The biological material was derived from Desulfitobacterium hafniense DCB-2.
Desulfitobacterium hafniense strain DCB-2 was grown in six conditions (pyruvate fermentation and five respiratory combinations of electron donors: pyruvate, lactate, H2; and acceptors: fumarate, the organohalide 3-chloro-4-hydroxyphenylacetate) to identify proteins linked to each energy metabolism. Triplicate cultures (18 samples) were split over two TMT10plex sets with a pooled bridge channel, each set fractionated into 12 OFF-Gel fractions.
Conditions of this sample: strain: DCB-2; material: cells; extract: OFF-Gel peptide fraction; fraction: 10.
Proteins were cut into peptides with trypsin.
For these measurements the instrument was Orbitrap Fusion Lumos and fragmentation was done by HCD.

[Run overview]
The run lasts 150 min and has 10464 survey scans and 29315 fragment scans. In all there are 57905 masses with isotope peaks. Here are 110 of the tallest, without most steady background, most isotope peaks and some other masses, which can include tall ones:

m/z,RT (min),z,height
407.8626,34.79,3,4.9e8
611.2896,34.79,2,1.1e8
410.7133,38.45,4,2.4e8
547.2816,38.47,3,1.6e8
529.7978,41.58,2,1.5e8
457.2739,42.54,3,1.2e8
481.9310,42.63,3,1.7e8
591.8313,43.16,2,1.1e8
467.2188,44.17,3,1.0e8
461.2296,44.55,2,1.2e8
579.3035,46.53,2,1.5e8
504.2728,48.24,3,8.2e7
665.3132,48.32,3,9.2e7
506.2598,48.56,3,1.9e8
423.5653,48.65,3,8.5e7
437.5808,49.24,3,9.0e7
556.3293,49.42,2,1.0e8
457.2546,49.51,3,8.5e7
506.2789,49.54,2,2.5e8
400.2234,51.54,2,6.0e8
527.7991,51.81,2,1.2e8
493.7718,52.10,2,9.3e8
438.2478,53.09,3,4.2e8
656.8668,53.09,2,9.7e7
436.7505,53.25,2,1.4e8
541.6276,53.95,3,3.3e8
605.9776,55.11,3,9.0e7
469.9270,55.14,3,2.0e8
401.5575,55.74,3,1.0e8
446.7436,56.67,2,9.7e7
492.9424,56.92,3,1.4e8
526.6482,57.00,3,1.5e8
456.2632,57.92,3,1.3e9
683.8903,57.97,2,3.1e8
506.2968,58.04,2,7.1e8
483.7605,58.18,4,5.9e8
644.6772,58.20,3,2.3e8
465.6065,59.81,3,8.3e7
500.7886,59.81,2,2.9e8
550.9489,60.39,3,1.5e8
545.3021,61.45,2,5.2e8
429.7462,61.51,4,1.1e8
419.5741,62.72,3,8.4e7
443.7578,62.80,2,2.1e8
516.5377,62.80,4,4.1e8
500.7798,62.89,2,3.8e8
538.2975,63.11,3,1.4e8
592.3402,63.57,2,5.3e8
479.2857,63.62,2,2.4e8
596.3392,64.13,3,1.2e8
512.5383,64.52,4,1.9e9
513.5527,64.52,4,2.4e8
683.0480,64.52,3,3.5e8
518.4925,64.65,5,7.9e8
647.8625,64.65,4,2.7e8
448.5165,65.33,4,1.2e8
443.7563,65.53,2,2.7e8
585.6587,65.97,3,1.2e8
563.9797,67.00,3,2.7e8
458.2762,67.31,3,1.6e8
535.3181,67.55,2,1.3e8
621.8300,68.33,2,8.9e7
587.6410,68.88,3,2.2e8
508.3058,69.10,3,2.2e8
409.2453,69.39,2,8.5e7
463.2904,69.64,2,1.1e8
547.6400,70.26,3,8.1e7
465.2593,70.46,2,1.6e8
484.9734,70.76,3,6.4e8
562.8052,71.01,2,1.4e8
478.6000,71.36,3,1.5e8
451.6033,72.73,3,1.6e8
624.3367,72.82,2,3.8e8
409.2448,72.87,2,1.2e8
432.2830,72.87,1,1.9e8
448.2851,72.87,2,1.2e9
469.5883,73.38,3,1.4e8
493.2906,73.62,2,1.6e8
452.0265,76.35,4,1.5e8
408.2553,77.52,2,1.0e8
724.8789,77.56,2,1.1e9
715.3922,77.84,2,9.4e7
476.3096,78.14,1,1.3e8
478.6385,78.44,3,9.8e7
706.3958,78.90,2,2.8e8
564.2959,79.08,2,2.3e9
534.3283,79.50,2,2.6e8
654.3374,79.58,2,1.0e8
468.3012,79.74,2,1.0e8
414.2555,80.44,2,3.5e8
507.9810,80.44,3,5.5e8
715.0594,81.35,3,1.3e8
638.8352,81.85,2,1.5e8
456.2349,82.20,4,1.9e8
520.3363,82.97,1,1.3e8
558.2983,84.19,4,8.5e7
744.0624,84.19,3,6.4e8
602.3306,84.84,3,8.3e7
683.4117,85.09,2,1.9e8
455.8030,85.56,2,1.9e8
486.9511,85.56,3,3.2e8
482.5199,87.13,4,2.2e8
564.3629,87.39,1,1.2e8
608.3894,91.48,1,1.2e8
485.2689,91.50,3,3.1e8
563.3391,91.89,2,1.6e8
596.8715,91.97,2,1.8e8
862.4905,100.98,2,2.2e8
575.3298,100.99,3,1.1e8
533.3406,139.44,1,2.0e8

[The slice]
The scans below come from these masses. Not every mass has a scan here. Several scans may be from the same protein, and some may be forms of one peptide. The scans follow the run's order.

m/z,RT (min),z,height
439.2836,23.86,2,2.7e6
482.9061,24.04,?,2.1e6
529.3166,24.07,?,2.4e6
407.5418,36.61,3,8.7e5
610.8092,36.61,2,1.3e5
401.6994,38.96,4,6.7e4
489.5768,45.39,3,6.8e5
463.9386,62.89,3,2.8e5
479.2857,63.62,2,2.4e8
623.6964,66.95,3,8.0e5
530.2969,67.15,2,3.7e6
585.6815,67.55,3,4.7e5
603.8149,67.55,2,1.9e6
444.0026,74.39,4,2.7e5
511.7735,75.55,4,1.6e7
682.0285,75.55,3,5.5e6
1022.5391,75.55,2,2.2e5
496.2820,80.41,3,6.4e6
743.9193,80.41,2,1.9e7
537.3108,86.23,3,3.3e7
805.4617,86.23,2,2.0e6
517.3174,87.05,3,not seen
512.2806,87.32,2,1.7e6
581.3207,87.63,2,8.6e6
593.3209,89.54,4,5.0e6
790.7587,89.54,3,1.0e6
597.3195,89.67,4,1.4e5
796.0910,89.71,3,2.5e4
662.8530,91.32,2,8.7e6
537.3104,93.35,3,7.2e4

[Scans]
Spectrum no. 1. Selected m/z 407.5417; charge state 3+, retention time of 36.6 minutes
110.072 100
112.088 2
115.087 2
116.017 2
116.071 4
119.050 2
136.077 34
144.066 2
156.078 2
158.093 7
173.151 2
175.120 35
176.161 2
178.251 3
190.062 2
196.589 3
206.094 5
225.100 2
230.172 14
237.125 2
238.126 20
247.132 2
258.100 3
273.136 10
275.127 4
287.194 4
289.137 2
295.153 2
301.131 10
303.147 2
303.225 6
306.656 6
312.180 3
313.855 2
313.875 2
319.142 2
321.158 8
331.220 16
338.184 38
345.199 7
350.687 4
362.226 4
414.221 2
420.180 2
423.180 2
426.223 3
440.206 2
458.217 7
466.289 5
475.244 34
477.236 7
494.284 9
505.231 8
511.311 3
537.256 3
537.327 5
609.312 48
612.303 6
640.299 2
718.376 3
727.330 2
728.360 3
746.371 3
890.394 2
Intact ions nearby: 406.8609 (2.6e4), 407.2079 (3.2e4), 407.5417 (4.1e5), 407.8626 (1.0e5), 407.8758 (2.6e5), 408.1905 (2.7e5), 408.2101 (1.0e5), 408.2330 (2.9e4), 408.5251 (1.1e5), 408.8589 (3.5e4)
Sequence: [+229.1629]-TYDHHYR
Conf.: very high
Runners-up: none
Protein: Glycoside hydrolase family 18 (Dhaf_4489, B8FWJ2)
Ions assigned: 110.072 Imm-H | 112.088 Imm-R-NH3 | 136.077 Imm-Y | 158.093 y1-NH3 | 175.120 y1 | 230.172 intact tag | 238.126 y3++ | 247.132 HH-CO internal | 273.136 HY-CO internal | 275.127 HH internal | 301.131 HY internal | 303.225 a1 | 306.656 y4++ | 321.158 y2-NH3 | 331.220 b1 | 338.184 y2 | 458.217 y3-NH3 | 466.289 a2 | 475.244 y3 | 494.284 b2 | 609.312 b3 | 612.303 y4 | 718.376 a4 | 727.330 y5 | 728.360 b4-H2O | 746.371 b4 | 890.394 y6

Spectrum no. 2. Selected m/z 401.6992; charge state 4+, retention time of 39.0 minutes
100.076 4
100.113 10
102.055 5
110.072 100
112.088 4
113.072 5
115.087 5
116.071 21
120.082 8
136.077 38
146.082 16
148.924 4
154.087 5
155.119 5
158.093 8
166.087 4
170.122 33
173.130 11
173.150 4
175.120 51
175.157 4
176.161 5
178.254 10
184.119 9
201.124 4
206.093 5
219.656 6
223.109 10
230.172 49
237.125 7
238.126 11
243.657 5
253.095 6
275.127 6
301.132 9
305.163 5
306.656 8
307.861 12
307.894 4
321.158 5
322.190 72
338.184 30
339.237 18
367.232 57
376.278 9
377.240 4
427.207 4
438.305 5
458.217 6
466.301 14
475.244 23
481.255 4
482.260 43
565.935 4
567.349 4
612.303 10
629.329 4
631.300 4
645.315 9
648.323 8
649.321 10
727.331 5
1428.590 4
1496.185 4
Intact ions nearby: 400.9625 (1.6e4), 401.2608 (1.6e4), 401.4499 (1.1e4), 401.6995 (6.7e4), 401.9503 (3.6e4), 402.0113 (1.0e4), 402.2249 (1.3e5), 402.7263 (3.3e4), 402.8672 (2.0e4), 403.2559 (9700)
Relative to scan 1, this peptide measures about 383.16 Da heavier. The peaks in common include that scan's y1, y2, y3, y3++, y4, y4++ and y5.
Sequence: [+229.1629]-HVM[+15.9949]TYDHHYR
Conf.: very high
Runners-up: none
Protein: Glycoside hydrolase family 18 (Dhaf_4489, B8FWJ2)
Ions assigned: 110.072 Imm-H | 112.088 Imm-R-NH3 | 136.077 Imm-Y | 158.093 y1-NH3 | 175.120 y1 | 184.119 b1++ | 230.172 intact tag | 238.126 y3++ | 253.095 DH internal | 275.127 HH internal | 301.132 HY internal | 306.656 y4++ | 321.158 y2-NH3 | 338.184 y2 | 339.237 a1 | 367.232 b1 | 438.305 a2 | 458.217 y3-NH3 | 466.301 b2 | 475.244 y3 | 612.303 y4 | 727.331 y5

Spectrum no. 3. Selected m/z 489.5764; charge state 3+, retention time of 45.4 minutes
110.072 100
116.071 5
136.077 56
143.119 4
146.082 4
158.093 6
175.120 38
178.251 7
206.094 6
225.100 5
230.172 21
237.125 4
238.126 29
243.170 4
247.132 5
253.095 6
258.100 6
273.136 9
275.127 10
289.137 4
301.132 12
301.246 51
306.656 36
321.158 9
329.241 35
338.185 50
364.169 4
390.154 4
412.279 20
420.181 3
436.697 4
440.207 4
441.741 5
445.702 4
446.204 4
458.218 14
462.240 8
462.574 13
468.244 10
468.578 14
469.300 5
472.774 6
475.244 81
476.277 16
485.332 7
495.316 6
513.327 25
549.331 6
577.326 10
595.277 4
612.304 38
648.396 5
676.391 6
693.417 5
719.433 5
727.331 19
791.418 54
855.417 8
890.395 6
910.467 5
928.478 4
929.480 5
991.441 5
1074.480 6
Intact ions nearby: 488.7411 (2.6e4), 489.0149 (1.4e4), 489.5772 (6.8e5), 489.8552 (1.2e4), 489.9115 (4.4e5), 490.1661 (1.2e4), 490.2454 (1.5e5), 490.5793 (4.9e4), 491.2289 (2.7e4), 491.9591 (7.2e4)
Against scan 2, the neutral mass is about 137.06 Da lighter. The peaks in common include that scan's y1, y2, y3, y3++, y4, y4++ and y5. Moved by the same mass: scan 2's b2 to 329.241 (b1 here).
Sequence: [+229.1629]-VM[+15.9949]TYDHHYR
Conf.: very high
Runners-up: none
Protein: Glycoside hydrolase family 18 (Dhaf_4489, B8FWJ2)
Ions assigned: 110.072 Imm-H | 136.077 Imm-Y | 158.093 y1-NH3 | 175.120 y1 | 225.100 DH-CO internal | 230.172 intact tag | 238.126 y3++ | 247.132 HH-CO internal | 253.095 DH internal | 273.136 HY-CO internal | 275.127 HH internal | 301.132 HY internal | 301.246 a1 | 306.656 y4++ | 321.158 y2-NH3 | 329.241 b1 | 338.185 y2 | 364.169 y5++ | 390.154 DHH internal | 412.279 b2-CH4SO | 436.697 y6-H2O++ | 445.702 y6++ | 446.204 y6++ isotope | 458.218 y3-NH3 | 468.244 parent-CH4SO+++ | 468.578 parent-CH4SO+++ isotope | 475.244 y3 | 476.277 b2 | 513.327 b3-CH4SO | 549.331 a3 | 577.326 b3 | 595.277 y4-NH3 | 612.304 y4 | 676.391 b4-CH4SO | 727.331 y5 | 791.418 b5-CH4SO | 855.417 b5 | 890.395 y6 | 928.478 b6-CH4SO | 991.441 y7 | 1074.480 y8-CH4SO

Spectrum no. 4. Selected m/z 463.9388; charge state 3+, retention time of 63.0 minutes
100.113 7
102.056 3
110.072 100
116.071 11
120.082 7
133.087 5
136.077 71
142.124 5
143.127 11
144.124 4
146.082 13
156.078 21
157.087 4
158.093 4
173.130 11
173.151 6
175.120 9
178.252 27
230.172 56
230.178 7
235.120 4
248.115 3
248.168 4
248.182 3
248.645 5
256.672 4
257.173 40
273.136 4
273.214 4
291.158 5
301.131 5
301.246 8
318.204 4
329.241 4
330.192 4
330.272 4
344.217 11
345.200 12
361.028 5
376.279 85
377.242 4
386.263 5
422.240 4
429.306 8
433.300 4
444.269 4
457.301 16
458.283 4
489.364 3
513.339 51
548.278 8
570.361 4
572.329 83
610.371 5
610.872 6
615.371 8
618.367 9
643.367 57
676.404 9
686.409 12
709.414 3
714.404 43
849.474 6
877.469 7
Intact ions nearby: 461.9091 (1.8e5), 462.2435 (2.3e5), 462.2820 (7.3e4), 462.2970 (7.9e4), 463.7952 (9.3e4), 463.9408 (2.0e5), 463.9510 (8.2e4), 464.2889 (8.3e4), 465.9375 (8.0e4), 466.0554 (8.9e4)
Sequence: [+229.1629]-NLDAAYHK[+229.1629]
Conf.: very high
Runners-up: none
Protein: Protein export cytoplasm protein SecA ATPase RNA helicase (Dhaf_0510, B8FU28)
Ions assigned: 110.072 Imm-H | 136.077 Imm-Y | 230.172 intact tag | 257.173 y2++ | 273.136 YH-CO internal | 301.131 YH internal | 330.192 y3-NH3++ | 344.217 b1 | 376.279 y1 | 429.306 a2 | 457.301 b2 | 513.339 y2 | 572.329 b3 | 615.371 a4 | 643.367 b4 | 676.404 y3 | 686.409 a5 | 714.404 b5 | 849.474 a6 | 877.469 b6

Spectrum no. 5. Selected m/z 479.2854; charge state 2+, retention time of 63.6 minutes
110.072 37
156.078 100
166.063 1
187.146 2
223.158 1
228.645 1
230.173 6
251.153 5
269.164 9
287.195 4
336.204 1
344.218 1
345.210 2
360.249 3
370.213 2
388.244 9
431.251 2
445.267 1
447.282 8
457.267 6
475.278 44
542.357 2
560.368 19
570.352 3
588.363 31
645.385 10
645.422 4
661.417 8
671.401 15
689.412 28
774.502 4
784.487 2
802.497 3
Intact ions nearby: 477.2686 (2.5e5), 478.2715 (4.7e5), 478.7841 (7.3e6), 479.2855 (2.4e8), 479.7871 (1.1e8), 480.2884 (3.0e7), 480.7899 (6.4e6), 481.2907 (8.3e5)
Sequence: [+229.1629]-GTSITLH
Conf.: very high
Runners-up: none
Protein: Chaperone protein HtpG (htpG, Q24VT7)
Ions assigned: 110.072 Imm-H | 156.078 y1 | 230.173 intact tag | 251.153 y2-H2O | 269.164 y2 | 287.195 b1 | 360.249 a2 | 370.213 y3 | 388.244 b2 | 447.282 a3 | 457.267 b3-H2O | 475.278 b3 | 560.368 a4 | 570.352 b4-H2O | 588.363 b4 | 661.417 a5 | 671.401 b5-H2O | 689.412 b5 | 774.502 a6 | 784.487 b6-H2O | 802.497 b6

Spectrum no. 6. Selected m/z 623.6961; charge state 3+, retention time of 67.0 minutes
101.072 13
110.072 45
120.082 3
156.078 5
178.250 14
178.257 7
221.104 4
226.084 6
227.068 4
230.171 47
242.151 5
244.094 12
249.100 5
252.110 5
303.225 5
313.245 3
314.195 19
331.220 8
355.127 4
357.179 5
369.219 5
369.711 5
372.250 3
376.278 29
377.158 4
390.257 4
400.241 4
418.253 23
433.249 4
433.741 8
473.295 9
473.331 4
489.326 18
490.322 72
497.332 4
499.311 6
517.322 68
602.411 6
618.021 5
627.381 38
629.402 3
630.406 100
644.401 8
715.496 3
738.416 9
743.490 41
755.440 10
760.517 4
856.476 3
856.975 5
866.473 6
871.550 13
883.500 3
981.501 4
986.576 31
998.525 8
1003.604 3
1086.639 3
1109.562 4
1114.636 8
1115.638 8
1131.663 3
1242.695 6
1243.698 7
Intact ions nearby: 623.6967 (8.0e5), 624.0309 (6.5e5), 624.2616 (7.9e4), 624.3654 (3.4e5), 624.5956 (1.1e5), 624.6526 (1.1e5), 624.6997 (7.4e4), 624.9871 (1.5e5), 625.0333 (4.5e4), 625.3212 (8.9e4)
Sequence: [+229.1629]-TSVLLQDQQHNK[+229.1629]
Conf.: very high
Runners-up: none
Protein: Histone deacetylase superfamily (Dhaf_2733, B8FWE7)
Ions assigned: 101.072 Imm-Q | 110.072 Imm-H | 230.171 intact tag | 242.151 LQ internal | 244.094 QD internal | 252.110 HN internal | 303.225 a1 | 314.195 y3++ | 331.220 b1 | 357.179 LQD internal | 369.711 y4-NH3++ | 376.278 y1 | 390.257 a2 | 400.241 b2-H2O | 418.253 b2 | 433.741 y5-NH3++ | 473.295 y2-NH3 | 489.326 a3 | 490.322 y2 | 499.311 b3-H2O | 517.322 b3 | 602.411 a4 | 618.021 parent-NH3+++ | 627.381 y3 | 630.406 b4 | 715.496 a5 | 738.416 y4-NH3 | 743.490 b5 | 755.440 y4 | 866.473 y5-NH3 | 871.550 b6 | 883.500 y5 | 981.501 y6-NH3 | 986.576 b7 | 998.525 y6 | 1086.639 a8 | 1109.562 y7-NH3 | 1114.636 b8 | 1115.638 b8 isotope | 1242.695 b9 | 1243.698 b9 isotope

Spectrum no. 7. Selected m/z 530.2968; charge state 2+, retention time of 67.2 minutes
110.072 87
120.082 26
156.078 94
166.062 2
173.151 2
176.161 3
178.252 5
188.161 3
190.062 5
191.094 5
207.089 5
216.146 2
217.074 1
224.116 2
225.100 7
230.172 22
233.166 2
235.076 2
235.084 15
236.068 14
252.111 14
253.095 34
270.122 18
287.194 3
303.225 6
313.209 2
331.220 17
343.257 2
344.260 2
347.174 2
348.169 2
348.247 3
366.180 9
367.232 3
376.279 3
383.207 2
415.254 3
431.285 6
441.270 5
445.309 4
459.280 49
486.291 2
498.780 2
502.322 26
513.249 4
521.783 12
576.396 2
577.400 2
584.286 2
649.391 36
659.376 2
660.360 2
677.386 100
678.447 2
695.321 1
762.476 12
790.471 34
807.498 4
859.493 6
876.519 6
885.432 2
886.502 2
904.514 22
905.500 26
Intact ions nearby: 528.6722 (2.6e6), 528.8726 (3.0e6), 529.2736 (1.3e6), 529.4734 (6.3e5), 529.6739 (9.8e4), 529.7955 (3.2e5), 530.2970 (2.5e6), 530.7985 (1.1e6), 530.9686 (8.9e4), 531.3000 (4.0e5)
Sequence: [+229.1629]-TQAFLNH
Conf.: high
Runners-up: none
Protein: ABC transporter related (Dhaf_4548, B8FWQ1)
Ions assigned: 110.072 Imm-H | 120.082 Imm-F | 156.078 y1 | 230.172 intact tag | 252.111 y2-H2O | 253.095 y2-NH3 | 270.122 y2 | 303.225 a1 | 331.220 b1 | 347.174 QAF internal | 366.180 y3-NH3 | 383.207 y3 | 431.285 a2 | 441.270 b2-H2O | 459.280 b2 | 502.322 a3 | 513.249 y4-NH3 | 521.783 parent-NH3++ | 584.286 y5-NH3 | 649.391 a4 | 659.376 b4-H2O | 660.360 b4-NH3 | 677.386 b4 | 762.476 a5 | 790.471 b5 | 876.519 a6 | 886.502 b6-H2O | 904.514 b6

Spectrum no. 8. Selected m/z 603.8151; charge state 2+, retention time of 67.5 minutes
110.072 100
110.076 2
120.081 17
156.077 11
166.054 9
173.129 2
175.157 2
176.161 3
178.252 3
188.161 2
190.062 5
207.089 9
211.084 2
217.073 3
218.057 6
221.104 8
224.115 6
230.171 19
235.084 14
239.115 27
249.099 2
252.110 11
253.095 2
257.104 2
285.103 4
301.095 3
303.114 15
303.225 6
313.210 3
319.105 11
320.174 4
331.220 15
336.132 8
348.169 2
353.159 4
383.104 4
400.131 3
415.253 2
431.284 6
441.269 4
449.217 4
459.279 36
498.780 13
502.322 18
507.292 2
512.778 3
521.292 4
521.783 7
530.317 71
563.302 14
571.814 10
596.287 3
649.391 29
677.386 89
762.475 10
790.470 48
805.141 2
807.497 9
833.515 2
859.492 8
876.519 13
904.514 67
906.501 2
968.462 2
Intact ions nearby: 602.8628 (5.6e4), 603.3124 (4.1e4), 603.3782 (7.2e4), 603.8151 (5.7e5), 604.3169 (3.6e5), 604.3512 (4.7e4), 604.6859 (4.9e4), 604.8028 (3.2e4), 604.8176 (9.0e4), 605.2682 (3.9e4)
Against scan 7, this peptide measures about 147.04 Da heavier. The peaks in common include that scan's b1, b2, b4, b5 and b6. Shifted by that mass: scan 7's y1 to 303.114 (y2 here).
Sequence: [+229.1629]-TQAFLNHM[+15.9949]
Conf.: high
Runners-up: none
Protein: ABC transporter related (Dhaf_4548, B8FWQ1)
Ions assigned: 110.072 Imm-H | 120.081 Imm-F | 166.054 y1 | 224.115 NH-CO internal | 230.171 intact tag | 239.115 y2-CH4SO | 252.110 NH internal | 285.103 y2-H2O | 303.114 y2 | 303.225 a1 | 331.220 b1 | 353.159 y3-CH4SO | 400.131 y3-NH3 | 431.284 a2 | 441.269 b2-H2O | 459.279 b2 | 502.322 a3 | 512.778 b7-NH3++ | 521.292 b7++ | 530.317 b3 | 571.814 parent-CH4SO++ | 649.391 a4 | 677.386 b4 | 762.475 a5 | 790.470 b5 | 876.519 a6 | 904.514 b6

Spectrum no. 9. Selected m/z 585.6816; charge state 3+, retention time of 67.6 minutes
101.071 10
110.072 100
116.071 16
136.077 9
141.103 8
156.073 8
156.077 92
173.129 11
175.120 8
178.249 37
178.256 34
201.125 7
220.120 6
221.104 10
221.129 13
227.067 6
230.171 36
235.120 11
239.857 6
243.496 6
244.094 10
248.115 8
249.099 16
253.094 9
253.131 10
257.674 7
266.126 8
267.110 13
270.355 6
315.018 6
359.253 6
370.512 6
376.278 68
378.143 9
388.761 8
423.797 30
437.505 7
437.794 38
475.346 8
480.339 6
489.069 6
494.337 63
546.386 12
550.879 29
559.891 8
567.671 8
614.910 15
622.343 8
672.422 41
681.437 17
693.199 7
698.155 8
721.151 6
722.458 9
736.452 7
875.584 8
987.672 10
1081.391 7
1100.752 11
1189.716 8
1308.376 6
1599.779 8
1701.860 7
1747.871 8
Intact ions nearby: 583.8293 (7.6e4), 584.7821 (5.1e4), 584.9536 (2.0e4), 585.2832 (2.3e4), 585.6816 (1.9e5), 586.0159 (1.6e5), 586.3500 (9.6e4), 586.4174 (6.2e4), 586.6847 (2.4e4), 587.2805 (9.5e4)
Sequence: [+229.1629]-K[+229.1629]TSVLLQDQQH
Conf.: very high
Runners-up: none
Protein: Histone deacetylase superfamily (Dhaf_2733, B8FWE7)
Ions assigned: 101.071 Imm-Q | 110.072 Imm-H | 156.077 y1 | 230.171 intact tag | 244.094 QD internal | 266.126 y2-H2O | 267.110 y2-NH3 | 437.794 b4++ | 494.337 b5++ | 550.879 b6++ | 614.910 b7++ | 672.422 b8++ | 736.452 b9++ | 987.672 b5 | 1100.752 b6

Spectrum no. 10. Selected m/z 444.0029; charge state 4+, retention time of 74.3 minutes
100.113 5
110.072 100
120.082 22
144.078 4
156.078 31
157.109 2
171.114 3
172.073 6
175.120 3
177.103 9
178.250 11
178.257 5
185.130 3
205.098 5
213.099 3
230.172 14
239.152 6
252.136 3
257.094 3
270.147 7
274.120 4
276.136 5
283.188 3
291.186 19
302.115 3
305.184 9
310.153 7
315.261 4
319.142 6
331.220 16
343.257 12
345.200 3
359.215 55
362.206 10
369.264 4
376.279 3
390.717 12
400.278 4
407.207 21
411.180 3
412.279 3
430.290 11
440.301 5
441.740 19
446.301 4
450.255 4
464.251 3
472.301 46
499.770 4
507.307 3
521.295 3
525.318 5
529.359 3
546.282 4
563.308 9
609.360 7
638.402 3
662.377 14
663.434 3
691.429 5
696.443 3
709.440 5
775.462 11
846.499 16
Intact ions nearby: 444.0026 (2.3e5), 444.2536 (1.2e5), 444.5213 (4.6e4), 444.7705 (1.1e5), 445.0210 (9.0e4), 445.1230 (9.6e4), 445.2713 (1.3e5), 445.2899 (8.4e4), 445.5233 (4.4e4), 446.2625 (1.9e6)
Sequence: [+229.1629]-EIHNGFALVRPPGH
Conf.: very high
Runners-up: none
Protein: Histone deacetylase superfamily (Dhaf_2733, B8FWE7)
Ions assigned: 110.072 Imm-H | 120.082 Imm-F | 144.078 NG-CO internal | 156.078 y1 | 172.073 NG internal | 177.103 GF-CO internal | 185.130 AL internal | 205.098 GF internal | 213.099 y2 | 230.172 intact tag | 252.136 PPG internal | 276.136 GFA internal | 305.184 b3++ | 310.153 y3 | 319.142 NGF internal | 331.220 a1 | 359.215 b1 | 362.206 b4++ | 369.264 LVR internal | 390.717 b5++ | 407.207 y4 | 440.301 ALVR internal | 464.251 b6++ | 472.301 b2 | 499.770 b7++ | 546.282 y5-NH3 | 563.308 y5 | 609.360 b3 | 662.377 y6 | 775.462 y7 | 846.499 y8

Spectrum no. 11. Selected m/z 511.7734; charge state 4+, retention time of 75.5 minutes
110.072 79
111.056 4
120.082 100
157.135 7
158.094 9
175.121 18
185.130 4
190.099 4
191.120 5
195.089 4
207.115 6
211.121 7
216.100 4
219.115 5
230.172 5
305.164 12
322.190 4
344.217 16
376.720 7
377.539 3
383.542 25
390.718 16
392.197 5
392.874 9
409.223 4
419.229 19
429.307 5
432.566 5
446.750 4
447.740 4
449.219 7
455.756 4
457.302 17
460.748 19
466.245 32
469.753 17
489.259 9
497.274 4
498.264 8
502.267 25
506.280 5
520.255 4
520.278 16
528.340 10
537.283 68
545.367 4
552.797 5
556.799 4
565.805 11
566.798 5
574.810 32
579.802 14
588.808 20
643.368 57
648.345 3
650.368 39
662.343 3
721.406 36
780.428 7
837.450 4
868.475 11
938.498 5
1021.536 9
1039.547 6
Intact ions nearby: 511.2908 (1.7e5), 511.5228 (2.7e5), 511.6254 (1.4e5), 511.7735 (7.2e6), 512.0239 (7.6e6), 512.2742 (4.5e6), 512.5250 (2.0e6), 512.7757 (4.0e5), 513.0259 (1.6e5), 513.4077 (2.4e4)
Sequence: [+229.1629]-NLADHGTTHFAIAGSFR
Conf.: very high
Runners-up: none
Protein: NAD-dependent epimerase/dehydratase (Dhaf_4463, B8FVR4)
Ions assigned: 110.072 Imm-H | 120.082 Imm-F | 157.135 LA-CO internal | 158.094 y1-NH3 | 175.121 y1 | 185.130 LA internal | 191.120 FA-CO internal | 195.089 HG internal | 216.100 AGS internal | 219.115 FA internal | 230.172 intact tag | 305.164 y2-NH3 | 322.190 y2 | 344.217 b1 | 390.718 b5++ | 392.197 y3-NH3 | 392.874 b9+++ | 409.223 y3 | 419.229 b6++ | 429.307 a2 | 449.219 y4-NH3 | 457.302 b2 | 460.748 b7-H2O++ | 466.245 y4 | 469.753 b7++ | 520.255 y5-NH3 | 520.278 b8++ | 528.340 b3 | 537.283 y5 | 579.802 b9-H2O++ | 588.808 b9++ | 643.368 b4 | 650.368 y6 | 662.343 b10++ | 721.406 y7 | 780.428 b5 | 837.450 b6 | 868.475 y8 | 938.498 b7 | 1021.536 b8-H2O | 1039.547 b8

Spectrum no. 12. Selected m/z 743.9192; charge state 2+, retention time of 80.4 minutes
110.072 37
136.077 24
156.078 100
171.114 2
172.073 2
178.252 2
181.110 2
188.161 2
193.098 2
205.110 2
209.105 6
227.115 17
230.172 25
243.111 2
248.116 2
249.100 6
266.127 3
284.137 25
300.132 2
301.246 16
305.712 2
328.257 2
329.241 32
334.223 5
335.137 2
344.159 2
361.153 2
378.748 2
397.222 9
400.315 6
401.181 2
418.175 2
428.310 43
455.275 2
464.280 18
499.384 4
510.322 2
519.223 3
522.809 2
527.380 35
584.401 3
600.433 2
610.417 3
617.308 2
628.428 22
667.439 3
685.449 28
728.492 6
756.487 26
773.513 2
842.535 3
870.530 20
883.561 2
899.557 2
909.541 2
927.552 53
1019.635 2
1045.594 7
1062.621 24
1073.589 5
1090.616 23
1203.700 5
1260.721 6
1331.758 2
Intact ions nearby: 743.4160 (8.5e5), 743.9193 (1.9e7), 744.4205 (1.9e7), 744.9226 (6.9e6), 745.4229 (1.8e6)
Sequence: [+229.1629]-VVVTGANGYIGAH
Conf.: very high
Runners-up: none
Protein: NAD-dependent epimerase/dehydratase (Dhaf_4463, B8FVR4)
Ions assigned: 110.072 Imm-H | 136.077 Imm-Y | 156.078 y1 | 171.114 IG internal | 172.073 NG internal | 209.105 y2-H2O | 227.115 y2 | 230.172 intact tag | 243.111 GAN internal | 266.127 y3-H2O | 284.137 y3 | 300.132 GANG internal | 301.246 a1 | 329.241 b1 | 335.137 NGY internal | 344.159 TGAN internal | 397.222 y4 | 400.315 a2 | 428.310 b2 | 499.384 a3 | 527.380 b3 | 600.433 a4 | 610.417 b4-H2O | 617.308 y6 | 628.428 b4 | 667.439 b5-H2O | 685.449 b5 | 728.492 a6 | 756.487 b6 | 842.535 a7 | 870.530 b7 | 899.557 a8 | 909.541 b8-H2O | 927.552 b8 | 1062.621 a9 | 1073.589 b9-NH3 | 1090.616 b9 | 1203.700 b10 | 1260.721 b11 | 1331.758 b12

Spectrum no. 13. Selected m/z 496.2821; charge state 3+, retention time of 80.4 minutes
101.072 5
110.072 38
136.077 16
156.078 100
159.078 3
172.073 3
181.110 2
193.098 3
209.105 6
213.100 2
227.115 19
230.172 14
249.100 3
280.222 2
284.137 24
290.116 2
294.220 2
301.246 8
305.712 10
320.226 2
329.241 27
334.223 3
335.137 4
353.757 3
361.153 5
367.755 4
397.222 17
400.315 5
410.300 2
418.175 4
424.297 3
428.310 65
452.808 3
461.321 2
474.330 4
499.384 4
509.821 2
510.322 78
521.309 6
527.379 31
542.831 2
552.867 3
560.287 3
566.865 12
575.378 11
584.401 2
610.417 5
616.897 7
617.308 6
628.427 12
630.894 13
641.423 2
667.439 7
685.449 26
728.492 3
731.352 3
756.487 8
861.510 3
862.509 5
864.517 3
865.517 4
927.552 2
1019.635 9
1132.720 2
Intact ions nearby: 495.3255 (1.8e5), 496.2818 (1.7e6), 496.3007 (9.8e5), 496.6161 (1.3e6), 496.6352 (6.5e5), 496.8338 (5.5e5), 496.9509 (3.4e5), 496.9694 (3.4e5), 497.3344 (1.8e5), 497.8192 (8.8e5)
Same neutral mass as scan 12, in a different charge state and at about the same time. Recurring here: scan 12's b5, b6, b8, y1, y2, y3, y4 and y6.
Sequence: [+229.1629]-VVVTGANGYIGAH
Conf.: very high
Runners-up: none
Protein: NAD-dependent epimerase/dehydratase (Dhaf_4463, B8FVR4)
Ions assigned: 110.072 Imm-H | 136.077 Imm-Y | 156.078 y1 | 159.078 TG internal | 172.073 NG internal | 209.105 y2-H2O | 227.115 y2 | 230.172 intact tag | 284.137 y3 | 301.246 a1 | 329.241 b1 | 335.137 NGY internal | 397.222 y4 | 400.315 a2 | 410.300 b2-H2O | 428.310 b2 | 499.384 a3 | 527.379 b3 | 560.287 y5 | 610.417 b4-H2O | 617.308 y6 | 628.427 b4 | 667.439 b5-H2O | 685.449 b5 | 728.492 a6 | 731.352 y7 | 756.487 b6 | 927.552 b8

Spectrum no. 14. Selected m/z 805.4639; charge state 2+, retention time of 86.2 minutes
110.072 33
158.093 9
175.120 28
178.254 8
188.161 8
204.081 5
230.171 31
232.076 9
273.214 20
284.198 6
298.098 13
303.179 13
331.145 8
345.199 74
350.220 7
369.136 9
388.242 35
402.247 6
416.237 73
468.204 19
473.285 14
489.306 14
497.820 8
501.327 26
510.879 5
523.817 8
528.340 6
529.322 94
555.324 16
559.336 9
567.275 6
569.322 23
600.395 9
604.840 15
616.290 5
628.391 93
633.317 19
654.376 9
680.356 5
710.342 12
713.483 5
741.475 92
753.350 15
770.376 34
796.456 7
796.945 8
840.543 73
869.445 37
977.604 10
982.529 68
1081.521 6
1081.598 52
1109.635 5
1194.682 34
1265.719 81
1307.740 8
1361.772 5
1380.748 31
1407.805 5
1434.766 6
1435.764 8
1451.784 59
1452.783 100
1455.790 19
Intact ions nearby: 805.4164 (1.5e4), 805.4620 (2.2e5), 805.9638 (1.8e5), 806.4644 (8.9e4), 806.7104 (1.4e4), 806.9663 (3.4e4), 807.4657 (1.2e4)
Sequence: [+229.1629]-DALVLVHC[+57.0215]AVGAR
Conf.: very high
Runners-up: none
Protein: Rhodanese domain protein (Dhaf_1513, B8FP40)
Ions assigned: 110.072 Imm-H | 158.093 y1-NH3 | 175.120 y1 | 204.081 C[+57.0215]A-CO internal | 230.171 intact tag | 232.076 C[+57.0215]A internal | 284.198 ALV internal | 298.098 HC[+57.0215] internal | 303.179 y3 | 331.145 C[+57.0215]AV internal | 345.199 b1 | 350.220 LVH internal | 369.136 HC[+57.0215]A internal | 388.242 a2 | 402.247 y4 | 416.237 b2 | 468.204 VHC[+57.0215]A internal | 473.285 y5 | 489.306 b7++ | 501.327 a3 | 529.322 b3 | 569.322 b8++ | 600.395 a4 | 604.840 b9++ | 616.290 y6-NH3 | 628.391 b4 | 633.317 y6 | 654.376 b10++ | 713.483 a5 | 741.475 b5 | 753.350 y7-NH3 | 770.376 y7 | 796.456 parent-H2O++ | 796.945 parent-NH3++ | 840.543 b6 | 869.445 y8 | 977.604 b7 | 982.529 y9 | 1081.598 y10 | 1194.682 y11 | 1265.719 y12 | 1307.740 b10

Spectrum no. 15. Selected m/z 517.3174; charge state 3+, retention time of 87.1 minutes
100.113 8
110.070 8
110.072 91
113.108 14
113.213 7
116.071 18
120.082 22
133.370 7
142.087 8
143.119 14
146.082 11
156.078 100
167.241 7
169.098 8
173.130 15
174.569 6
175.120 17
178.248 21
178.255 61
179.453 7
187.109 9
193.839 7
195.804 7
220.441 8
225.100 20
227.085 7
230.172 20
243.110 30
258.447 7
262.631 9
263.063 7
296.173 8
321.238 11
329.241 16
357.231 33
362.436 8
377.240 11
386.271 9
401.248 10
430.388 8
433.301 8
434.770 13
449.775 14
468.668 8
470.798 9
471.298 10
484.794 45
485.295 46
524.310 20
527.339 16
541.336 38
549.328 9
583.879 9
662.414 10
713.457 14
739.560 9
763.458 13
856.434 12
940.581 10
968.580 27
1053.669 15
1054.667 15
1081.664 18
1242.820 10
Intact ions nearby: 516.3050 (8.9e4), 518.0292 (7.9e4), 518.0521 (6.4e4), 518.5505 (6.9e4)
Sequence: [+229.1629]-RLVDSPAIILSH
Conf.: very high
Runners-up: none
Protein: Chaperone protein HtpG (htpG, Q24VT7)
Ions assigned: 110.072 Imm-H | 156.078 y1 | 225.100 y2-H2O | 230.172 intact tag | 243.110 y2 | 357.231 b4++ | 386.271 b1 | 484.794 b7++ | 485.295 b7++ isotope | 541.336 b8++ | 713.457 b4 | 940.581 a7 | 968.580 b7 | 1053.669 a8 | 1054.667 a8 isotope | 1081.664 b8

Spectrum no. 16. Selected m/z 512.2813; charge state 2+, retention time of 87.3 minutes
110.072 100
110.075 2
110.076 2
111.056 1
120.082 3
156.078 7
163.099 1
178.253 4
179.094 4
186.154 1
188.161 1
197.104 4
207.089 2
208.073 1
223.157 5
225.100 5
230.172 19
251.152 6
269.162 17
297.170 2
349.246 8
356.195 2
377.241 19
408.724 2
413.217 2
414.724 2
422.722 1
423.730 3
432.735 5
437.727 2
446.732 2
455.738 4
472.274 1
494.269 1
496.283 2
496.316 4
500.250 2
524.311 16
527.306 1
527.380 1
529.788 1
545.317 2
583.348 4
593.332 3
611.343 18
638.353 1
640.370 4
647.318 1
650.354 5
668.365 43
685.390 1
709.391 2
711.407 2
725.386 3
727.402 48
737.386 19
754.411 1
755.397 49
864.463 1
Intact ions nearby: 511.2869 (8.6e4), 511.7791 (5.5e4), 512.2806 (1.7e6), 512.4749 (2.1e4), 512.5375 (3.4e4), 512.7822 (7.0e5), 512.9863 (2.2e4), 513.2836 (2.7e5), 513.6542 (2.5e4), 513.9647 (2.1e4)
Sequence: [+229.1629]-FFSGSHL
Conf.: very high
Runners-up: none
Protein: Uncharacterized protein (Dhaf_0837, B8FX14)
Ions assigned: 110.072 Imm-H | 120.082 Imm-F | 197.104 SH-CO internal | 207.089 SH-H2O internal | 225.100 SH internal | 230.172 intact tag | 251.152 y2-H2O | 269.162 y2 | 349.246 a1 | 356.195 y3 | 377.241 b1 | 413.217 y4 | 437.727 b6-H2O++ | 446.732 b6++ | 496.316 a2 | 500.250 y5 | 524.311 b2 | 583.348 a3 | 593.332 b3-H2O | 611.343 b3 | 640.370 a4 | 647.318 y6 | 650.354 b4-H2O | 668.365 b4 | 727.402 a5 | 737.386 b5-H2O | 755.397 b5

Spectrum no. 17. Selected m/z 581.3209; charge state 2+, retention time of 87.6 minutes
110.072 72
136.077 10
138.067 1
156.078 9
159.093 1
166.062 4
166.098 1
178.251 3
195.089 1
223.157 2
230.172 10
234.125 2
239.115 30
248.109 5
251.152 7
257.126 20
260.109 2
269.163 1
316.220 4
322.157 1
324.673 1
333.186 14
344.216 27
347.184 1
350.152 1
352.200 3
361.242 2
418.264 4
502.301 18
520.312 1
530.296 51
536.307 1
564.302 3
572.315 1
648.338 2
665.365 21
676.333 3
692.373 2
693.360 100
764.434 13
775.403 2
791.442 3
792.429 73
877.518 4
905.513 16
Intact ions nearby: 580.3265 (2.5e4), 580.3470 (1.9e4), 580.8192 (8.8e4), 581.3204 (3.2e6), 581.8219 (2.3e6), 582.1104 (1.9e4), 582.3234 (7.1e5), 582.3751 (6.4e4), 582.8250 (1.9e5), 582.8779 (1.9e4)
Sequence: [+229.1629]-NWYVIHT
Conf.: high
Runners-up: none
Protein: Transcription termination/antitermination protein NusG (nusG, B8G1U9)
Ions assigned: 110.072 Imm-H | 136.077 Imm-Y | 159.093 Imm-W | 223.157 IH-CO internal | 230.172 intact tag | 239.115 y2-H2O | 251.152 IH internal | 257.126 y2 | 316.220 a1 | 322.157 WY-CO internal | 344.216 b1 | 350.152 WY internal | 352.200 y3-H2O | 502.301 a2 | 530.296 b2 | 572.315 parent-H2O++ | 665.365 a3 | 676.333 b3-NH3 | 693.360 b3 | 764.434 a4 | 775.403 b4-NH3 | 792.429 b4 | 877.518 a5 | 905.513 b5

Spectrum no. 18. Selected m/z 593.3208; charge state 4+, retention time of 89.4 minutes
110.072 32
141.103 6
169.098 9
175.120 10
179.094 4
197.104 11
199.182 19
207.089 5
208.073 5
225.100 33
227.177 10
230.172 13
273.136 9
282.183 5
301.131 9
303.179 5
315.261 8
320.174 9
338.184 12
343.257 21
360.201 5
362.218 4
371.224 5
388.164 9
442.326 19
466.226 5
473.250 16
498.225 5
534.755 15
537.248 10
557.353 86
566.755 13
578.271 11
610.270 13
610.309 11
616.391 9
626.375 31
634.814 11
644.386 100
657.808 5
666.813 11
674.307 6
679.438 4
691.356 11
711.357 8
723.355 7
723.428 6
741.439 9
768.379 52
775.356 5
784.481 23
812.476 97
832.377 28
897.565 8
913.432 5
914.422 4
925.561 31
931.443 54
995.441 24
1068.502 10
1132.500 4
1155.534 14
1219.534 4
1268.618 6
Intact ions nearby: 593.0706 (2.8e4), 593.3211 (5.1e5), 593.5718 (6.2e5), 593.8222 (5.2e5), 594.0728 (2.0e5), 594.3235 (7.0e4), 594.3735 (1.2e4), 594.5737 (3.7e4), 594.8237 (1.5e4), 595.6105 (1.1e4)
Sequence: [+229.1629]-LVDSPAIILSHYGTHSM[+15.9949]QR
Conf.: very high
Runners-up: none
Protein: Chaperone protein HtpG (htpG, Q24VT7)
Ions assigned: 110.072 Imm-H | 141.103 PA-CO internal | 169.098 PA internal | 175.120 y1 | 197.104 SH-CO internal | 199.182 II-CO internal | 207.089 SH-H2O internal | 225.100 SH internal | 227.177 II internal | 230.172 intact tag | 273.136 HY-CO internal | 282.183 PAI internal | 301.131 HY internal | 303.179 y2 | 315.261 a1 | 320.174 LSH-H2O internal | 338.184 LSH internal | 343.257 b1 | 388.164 SHY internal | 442.326 b2 | 466.226 y8-CH4SO++ | 473.250 y4-CH4SO | 498.225 y8++ | 534.755 y9-CH4SO++ | 537.248 y4 | 557.353 b3 | 566.755 y9++ | 578.271 y10-CH4SO++ | 610.270 y10++ | 610.309 y5-CH4SO | 616.391 a4 | 626.375 b4-H2O | 634.814 y11-CH4SO++ | 644.386 b4 | 657.808 y11-H2O++ | 666.813 y11++ | 674.307 y5 | 691.356 y12-CH4SO++ | 711.357 y6-CH4SO | 723.355 y12++ | 723.428 b5-H2O | 741.439 b5 | 768.379 y7-CH4SO | 775.356 y6 | 784.481 a6 | 812.476 b6 | 832.377 y7 | 897.565 a7 | 925.561 b7 | 931.443 y8-CH4SO | 995.441 y8 | 1068.502 y9-CH4SO | 1132.500 y9 | 1155.534 y10-CH4SO | 1219.534 y10 | 1268.618 y11-CH4SO

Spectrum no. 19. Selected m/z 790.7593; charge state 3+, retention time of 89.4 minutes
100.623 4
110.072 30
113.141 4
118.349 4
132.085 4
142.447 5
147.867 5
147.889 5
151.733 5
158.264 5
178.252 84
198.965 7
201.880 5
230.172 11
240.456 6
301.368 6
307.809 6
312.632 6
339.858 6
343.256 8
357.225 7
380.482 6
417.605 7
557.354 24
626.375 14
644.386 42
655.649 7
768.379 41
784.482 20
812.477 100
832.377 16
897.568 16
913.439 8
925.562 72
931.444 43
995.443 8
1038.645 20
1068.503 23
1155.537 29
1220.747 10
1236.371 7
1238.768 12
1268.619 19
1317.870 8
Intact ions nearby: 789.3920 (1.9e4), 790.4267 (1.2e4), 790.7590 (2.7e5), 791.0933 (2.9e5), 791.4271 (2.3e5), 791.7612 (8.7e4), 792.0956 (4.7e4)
Same neutral mass as scan 18, in a different charge state and at about the same time. Recurring here: scan 18's b1, b3, b4, b6, b7, y7 and y8.
Sequence: [+229.1629]-LVDSPAIILSHYGTHSM[+15.9949]QR
Conf.: very high
Runners-up: none
Protein: Chaperone protein HtpG (htpG, Q24VT7)
Ions assigned: 110.072 Imm-H | 230.172 intact tag | 343.256 b1 | 557.354 b3 | 626.375 b4-H2O | 644.386 b4 | 768.379 y7-CH4SO | 784.482 a6 | 812.477 b6 | 832.377 y7 | 897.568 a7 | 925.562 b7 | 931.444 y8-CH4SO | 995.443 y8 | 1038.645 b8 | 1068.503 y9-CH4SO | 1155.537 y10-CH4SO | 1220.747 b10-H2O | 1238.768 b10 | 1268.619 y11-CH4SO

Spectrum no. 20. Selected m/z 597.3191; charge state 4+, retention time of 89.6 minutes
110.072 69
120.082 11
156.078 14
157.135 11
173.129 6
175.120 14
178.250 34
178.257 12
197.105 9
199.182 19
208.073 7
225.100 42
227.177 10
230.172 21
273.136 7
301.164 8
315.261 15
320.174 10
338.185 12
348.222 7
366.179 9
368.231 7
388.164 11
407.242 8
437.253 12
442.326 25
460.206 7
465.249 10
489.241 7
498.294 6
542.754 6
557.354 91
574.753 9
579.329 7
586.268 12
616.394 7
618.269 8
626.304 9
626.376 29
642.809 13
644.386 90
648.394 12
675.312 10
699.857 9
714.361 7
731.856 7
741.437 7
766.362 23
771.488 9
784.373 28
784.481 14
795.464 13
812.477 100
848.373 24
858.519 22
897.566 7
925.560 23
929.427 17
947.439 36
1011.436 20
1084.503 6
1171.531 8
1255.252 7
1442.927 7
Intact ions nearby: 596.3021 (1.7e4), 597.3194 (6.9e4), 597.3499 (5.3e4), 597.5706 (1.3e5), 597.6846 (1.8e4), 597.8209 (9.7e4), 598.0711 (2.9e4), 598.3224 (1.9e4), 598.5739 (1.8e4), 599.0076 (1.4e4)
Compared with scan 19, the neutral mass is about 15.99 Da heavier. Recurring here: scan 19's b3, b4, b6 and b7. Moved by the same mass: that scan's y7 to 848.373, y8 to 1011.436.
Sequence: [+229.1629]-LVDSPAIILSHYGTHSM[+31.9898]QR
Conf.: high
Runners-up: none
Protein: Chaperone protein HtpG (htpG, Q24VT7)
Ions assigned: 110.072 Imm-H | 175.120 y1 | 197.105 SH-CO internal | 199.182 II-CO internal | 225.100 SH internal | 227.177 II internal | 230.172 intact tag | 315.261 a1 | 320.174 LSH-H2O internal | 338.185 LSH internal | 388.164 SHY internal | 442.326 b2 | 557.354 b3 | 574.753 y9++ | 616.394 a4 | 618.269 y10++ | 626.376 b4-H2O | 644.386 b4 | 741.437 b5 | 784.481 a6 | 812.477 b6 | 848.373 y7 | 897.566 a7 | 925.560 b7 | 1011.436 y8

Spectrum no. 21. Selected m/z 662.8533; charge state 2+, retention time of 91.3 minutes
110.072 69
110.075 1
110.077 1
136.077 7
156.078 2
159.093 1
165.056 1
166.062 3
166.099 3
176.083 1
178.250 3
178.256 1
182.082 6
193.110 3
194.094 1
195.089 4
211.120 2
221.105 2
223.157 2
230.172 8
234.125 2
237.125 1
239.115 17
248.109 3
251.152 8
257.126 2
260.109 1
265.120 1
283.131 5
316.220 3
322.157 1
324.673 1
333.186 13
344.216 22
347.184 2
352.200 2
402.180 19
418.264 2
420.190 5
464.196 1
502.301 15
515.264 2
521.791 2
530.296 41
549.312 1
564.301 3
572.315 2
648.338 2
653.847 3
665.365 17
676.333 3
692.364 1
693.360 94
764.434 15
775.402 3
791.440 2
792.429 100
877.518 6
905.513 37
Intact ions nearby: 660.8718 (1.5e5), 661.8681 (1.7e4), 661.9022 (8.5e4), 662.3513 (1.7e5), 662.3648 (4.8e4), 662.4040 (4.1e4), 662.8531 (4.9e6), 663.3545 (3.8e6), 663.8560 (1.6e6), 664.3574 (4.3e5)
Compared with scan 17, this peptide measures about 163.06 Da heavier. The peaks in common include that scan's b1, b2, b3, b4 and b5. Moved by the same mass: scan 17's y2 to 420.190 (y3 here).
Sequence: [+229.1629]-NWYVIHTY
Conf.: very high
Runners-up: none
Protein: Transcription termination/antitermination protein NusG (nusG, B8G1U9)
Ions assigned: 110.072 Imm-H | 136.077 Imm-Y | 159.093 Imm-W | 182.082 y1 | 211.120 HT-CO internal | 221.105 HT-H2O internal | 223.157 IH-CO internal | 230.172 intact tag | 239.115 HT internal | 251.152 IH internal | 265.120 y2-H2O | 283.131 y2 | 316.220 a1 | 344.216 b1 | 352.200 IHT internal | 402.180 y3-H2O | 420.190 y3 | 502.301 a2 | 515.264 y4-H2O | 521.791 b6++ | 530.296 b2 | 572.315 b7++ | 653.847 parent-H2O++ | 665.365 a3 | 676.333 b3-NH3 | 693.360 b3 | 764.434 a4 | 775.402 b4-NH3 | 792.429 b4 | 877.518 a5 | 905.513 b5

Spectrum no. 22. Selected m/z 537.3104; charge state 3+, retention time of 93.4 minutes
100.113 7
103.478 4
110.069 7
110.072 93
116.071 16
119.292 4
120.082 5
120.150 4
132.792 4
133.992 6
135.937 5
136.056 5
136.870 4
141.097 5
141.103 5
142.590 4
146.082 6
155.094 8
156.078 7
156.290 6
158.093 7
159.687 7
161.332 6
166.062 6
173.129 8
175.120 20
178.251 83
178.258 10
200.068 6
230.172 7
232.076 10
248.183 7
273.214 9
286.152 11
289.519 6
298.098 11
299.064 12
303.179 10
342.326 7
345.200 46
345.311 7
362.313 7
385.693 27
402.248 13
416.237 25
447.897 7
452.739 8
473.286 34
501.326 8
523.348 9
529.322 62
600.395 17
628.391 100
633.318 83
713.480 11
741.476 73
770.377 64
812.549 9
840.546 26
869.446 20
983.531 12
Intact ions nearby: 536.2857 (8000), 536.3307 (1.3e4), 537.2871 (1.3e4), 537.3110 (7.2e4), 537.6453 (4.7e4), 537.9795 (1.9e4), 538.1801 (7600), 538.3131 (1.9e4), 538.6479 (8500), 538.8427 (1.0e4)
Same neutral mass as scan 14, in a different charge state, but 7 min later. The peaks in common include scan 14's b6, y1, y3, y4, y5, y6, y7 and y8.
Sequence: [+229.1629]-DALVLVHC[+57.0215]AVGAR
Conf.: very high
Runners-up: none
Protein: Rhodanese domain protein (Dhaf_1513, B8FP40)
Ions assigned: 110.072 Imm-H | 158.093 y1-NH3 | 175.120 y1 | 230.172 intact tag | 232.076 C[+57.0215]A internal | 286.152 y3-NH3 | 298.098 HC[+57.0215] internal | 303.179 y3 | 345.200 b1 | 385.693 y7++ | 402.248 y4 | 416.237 b2 | 473.286 y5 | 501.326 a3 | 529.322 b3 | 600.395 a4 | 628.391 b4 | 633.318 y6 | 713.480 a5 | 741.476 b5 | 770.377 y7 | 812.549 a6 | 840.546 b6 | 869.446 y8

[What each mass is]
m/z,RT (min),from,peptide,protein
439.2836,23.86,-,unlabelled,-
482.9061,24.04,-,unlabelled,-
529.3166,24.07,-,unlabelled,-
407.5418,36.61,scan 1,[+229.1629]-TYDHHYR,Glycoside hydrolase family 18 (B8FWJ2)
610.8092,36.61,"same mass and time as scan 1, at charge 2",[+229.1629]-TYDHHYR,Glycoside hydrolase family 18 (B8FWJ2)
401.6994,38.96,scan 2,[+229.1629]-HVM[+15.9949]TYDHHYR,Glycoside hydrolase family 18 (B8FWJ2)
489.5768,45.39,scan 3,[+229.1629]-VM[+15.9949]TYDHHYR,Glycoside hydrolase family 18 (B8FWJ2)
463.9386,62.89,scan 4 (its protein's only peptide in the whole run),[+229.1629]-NLDAAYHK[+229.1629],Protein export cytoplasm protein SecA ATPase RNA helicase (B8FU28) (rests on one peptide)
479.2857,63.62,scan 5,[+229.1629]-GTSITLH,htpG
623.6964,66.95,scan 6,[+229.1629]-TSVLLQDQQHNK[+229.1629],Histone deacetylase superfamily (B8FWE7)
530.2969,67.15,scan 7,[+229.1629]-TQAFLNH,ABC transporter related (B8FWQ1)
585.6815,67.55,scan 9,[+229.1629]-K[+229.1629]TSVLLQDQQH,Histone deacetylase superfamily (B8FWE7)
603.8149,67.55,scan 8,[+229.1629]-TQAFLNHM[+15.9949],ABC transporter related (B8FWQ1)
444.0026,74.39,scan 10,[+229.1629]-EIHNGFALVRPPGH,Histone deacetylase superfamily (B8FWE7)
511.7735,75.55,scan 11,[+229.1629]-NLADHGTTHFAIAGSFR,NAD-dependent epimerase/dehydratase (B8FVR4)
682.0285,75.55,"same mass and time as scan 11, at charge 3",[+229.1629]-NLADHGTTHFAIAGSFR,NAD-dependent epimerase/dehydratase (B8FVR4)
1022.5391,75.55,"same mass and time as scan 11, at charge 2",[+229.1629]-NLADHGTTHFAIAGSFR,NAD-dependent epimerase/dehydratase (B8FVR4)
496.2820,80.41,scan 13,[+229.1629]-VVVTGANGYIGAH,NAD-dependent epimerase/dehydratase (B8FVR4)
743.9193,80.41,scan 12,[+229.1629]-VVVTGANGYIGAH,NAD-dependent epimerase/dehydratase (B8FVR4)
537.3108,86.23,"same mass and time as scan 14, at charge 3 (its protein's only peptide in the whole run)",[+229.1629]-DALVLVHC[+57.0215]AVGAR,Rhodanese domain protein (B8FP40) (rests on one peptide)
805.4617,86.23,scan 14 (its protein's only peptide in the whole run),[+229.1629]-DALVLVHC[+57.0215]AVGAR,Rhodanese domain protein (B8FP40) (rests on one peptide)
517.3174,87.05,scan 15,[+229.1629]-RLVDSPAIILSH,htpG
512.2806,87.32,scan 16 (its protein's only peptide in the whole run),[+229.1629]-FFSGSHL,Uncharacterized protein (B8FX14) (rests on one peptide)
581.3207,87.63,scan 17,[+229.1629]-NWYVIHT,nusG
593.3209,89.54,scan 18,[+229.1629]-LVDSPAIILSHYGTHSM[+15.9949]QR,htpG
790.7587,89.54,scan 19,[+229.1629]-LVDSPAIILSHYGTHSM[+15.9949]QR,htpG
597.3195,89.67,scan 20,[+229.1629]-LVDSPAIILSHYGTHSM[+31.9898]QR,htpG
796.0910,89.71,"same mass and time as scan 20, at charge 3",[+229.1629]-LVDSPAIILSHYGTHSM[+31.9898]QR,htpG
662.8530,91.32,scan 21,[+229.1629]-NWYVIHTY,nusG
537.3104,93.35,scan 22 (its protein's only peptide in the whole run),[+229.1629]-DALVLVHC[+57.0215]AVGAR,Rhodanese domain protein (B8FP40) (rests on one peptide)

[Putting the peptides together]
- Scans 1, 2 and 3: 3 peptides of Glycoside hydrolase family 18 (Dhaf_4489, B8FWJ2). These scans cover residues 528-537 of its 688 residues.
- Scans 5, 15, 18, 19 and 20: 3 peptides of Chaperone protein HtpG (htpG, Q24VT7). These scans cover residues 173-179 and 518-537 of its 614 residues.
- Scans 6, 9 and 10: 3 peptides of Histone deacetylase superfamily (Dhaf_2733, B8FWE7). These scans cover residues 94-107 and 416-428 of its 441 residues.
- Scans 7 and 8: 2 peptides of ABC transporter related (Dhaf_4548, B8FWQ1). These scans cover residues 244-251 of its 254 residues.
- Scans 11, 12 and 13: 2 peptides of NAD-dependent epimerase/dehydratase (Dhaf_4463, B8FVR4). These scans cover residues 5-17 and 100-116 of its 285 residues.
- Scans 17 and 21: 2 peptides of Transcription termination/antitermination protein NusG (nusG, B8G1U9). These scans cover residues 4-11 of its 175 residues.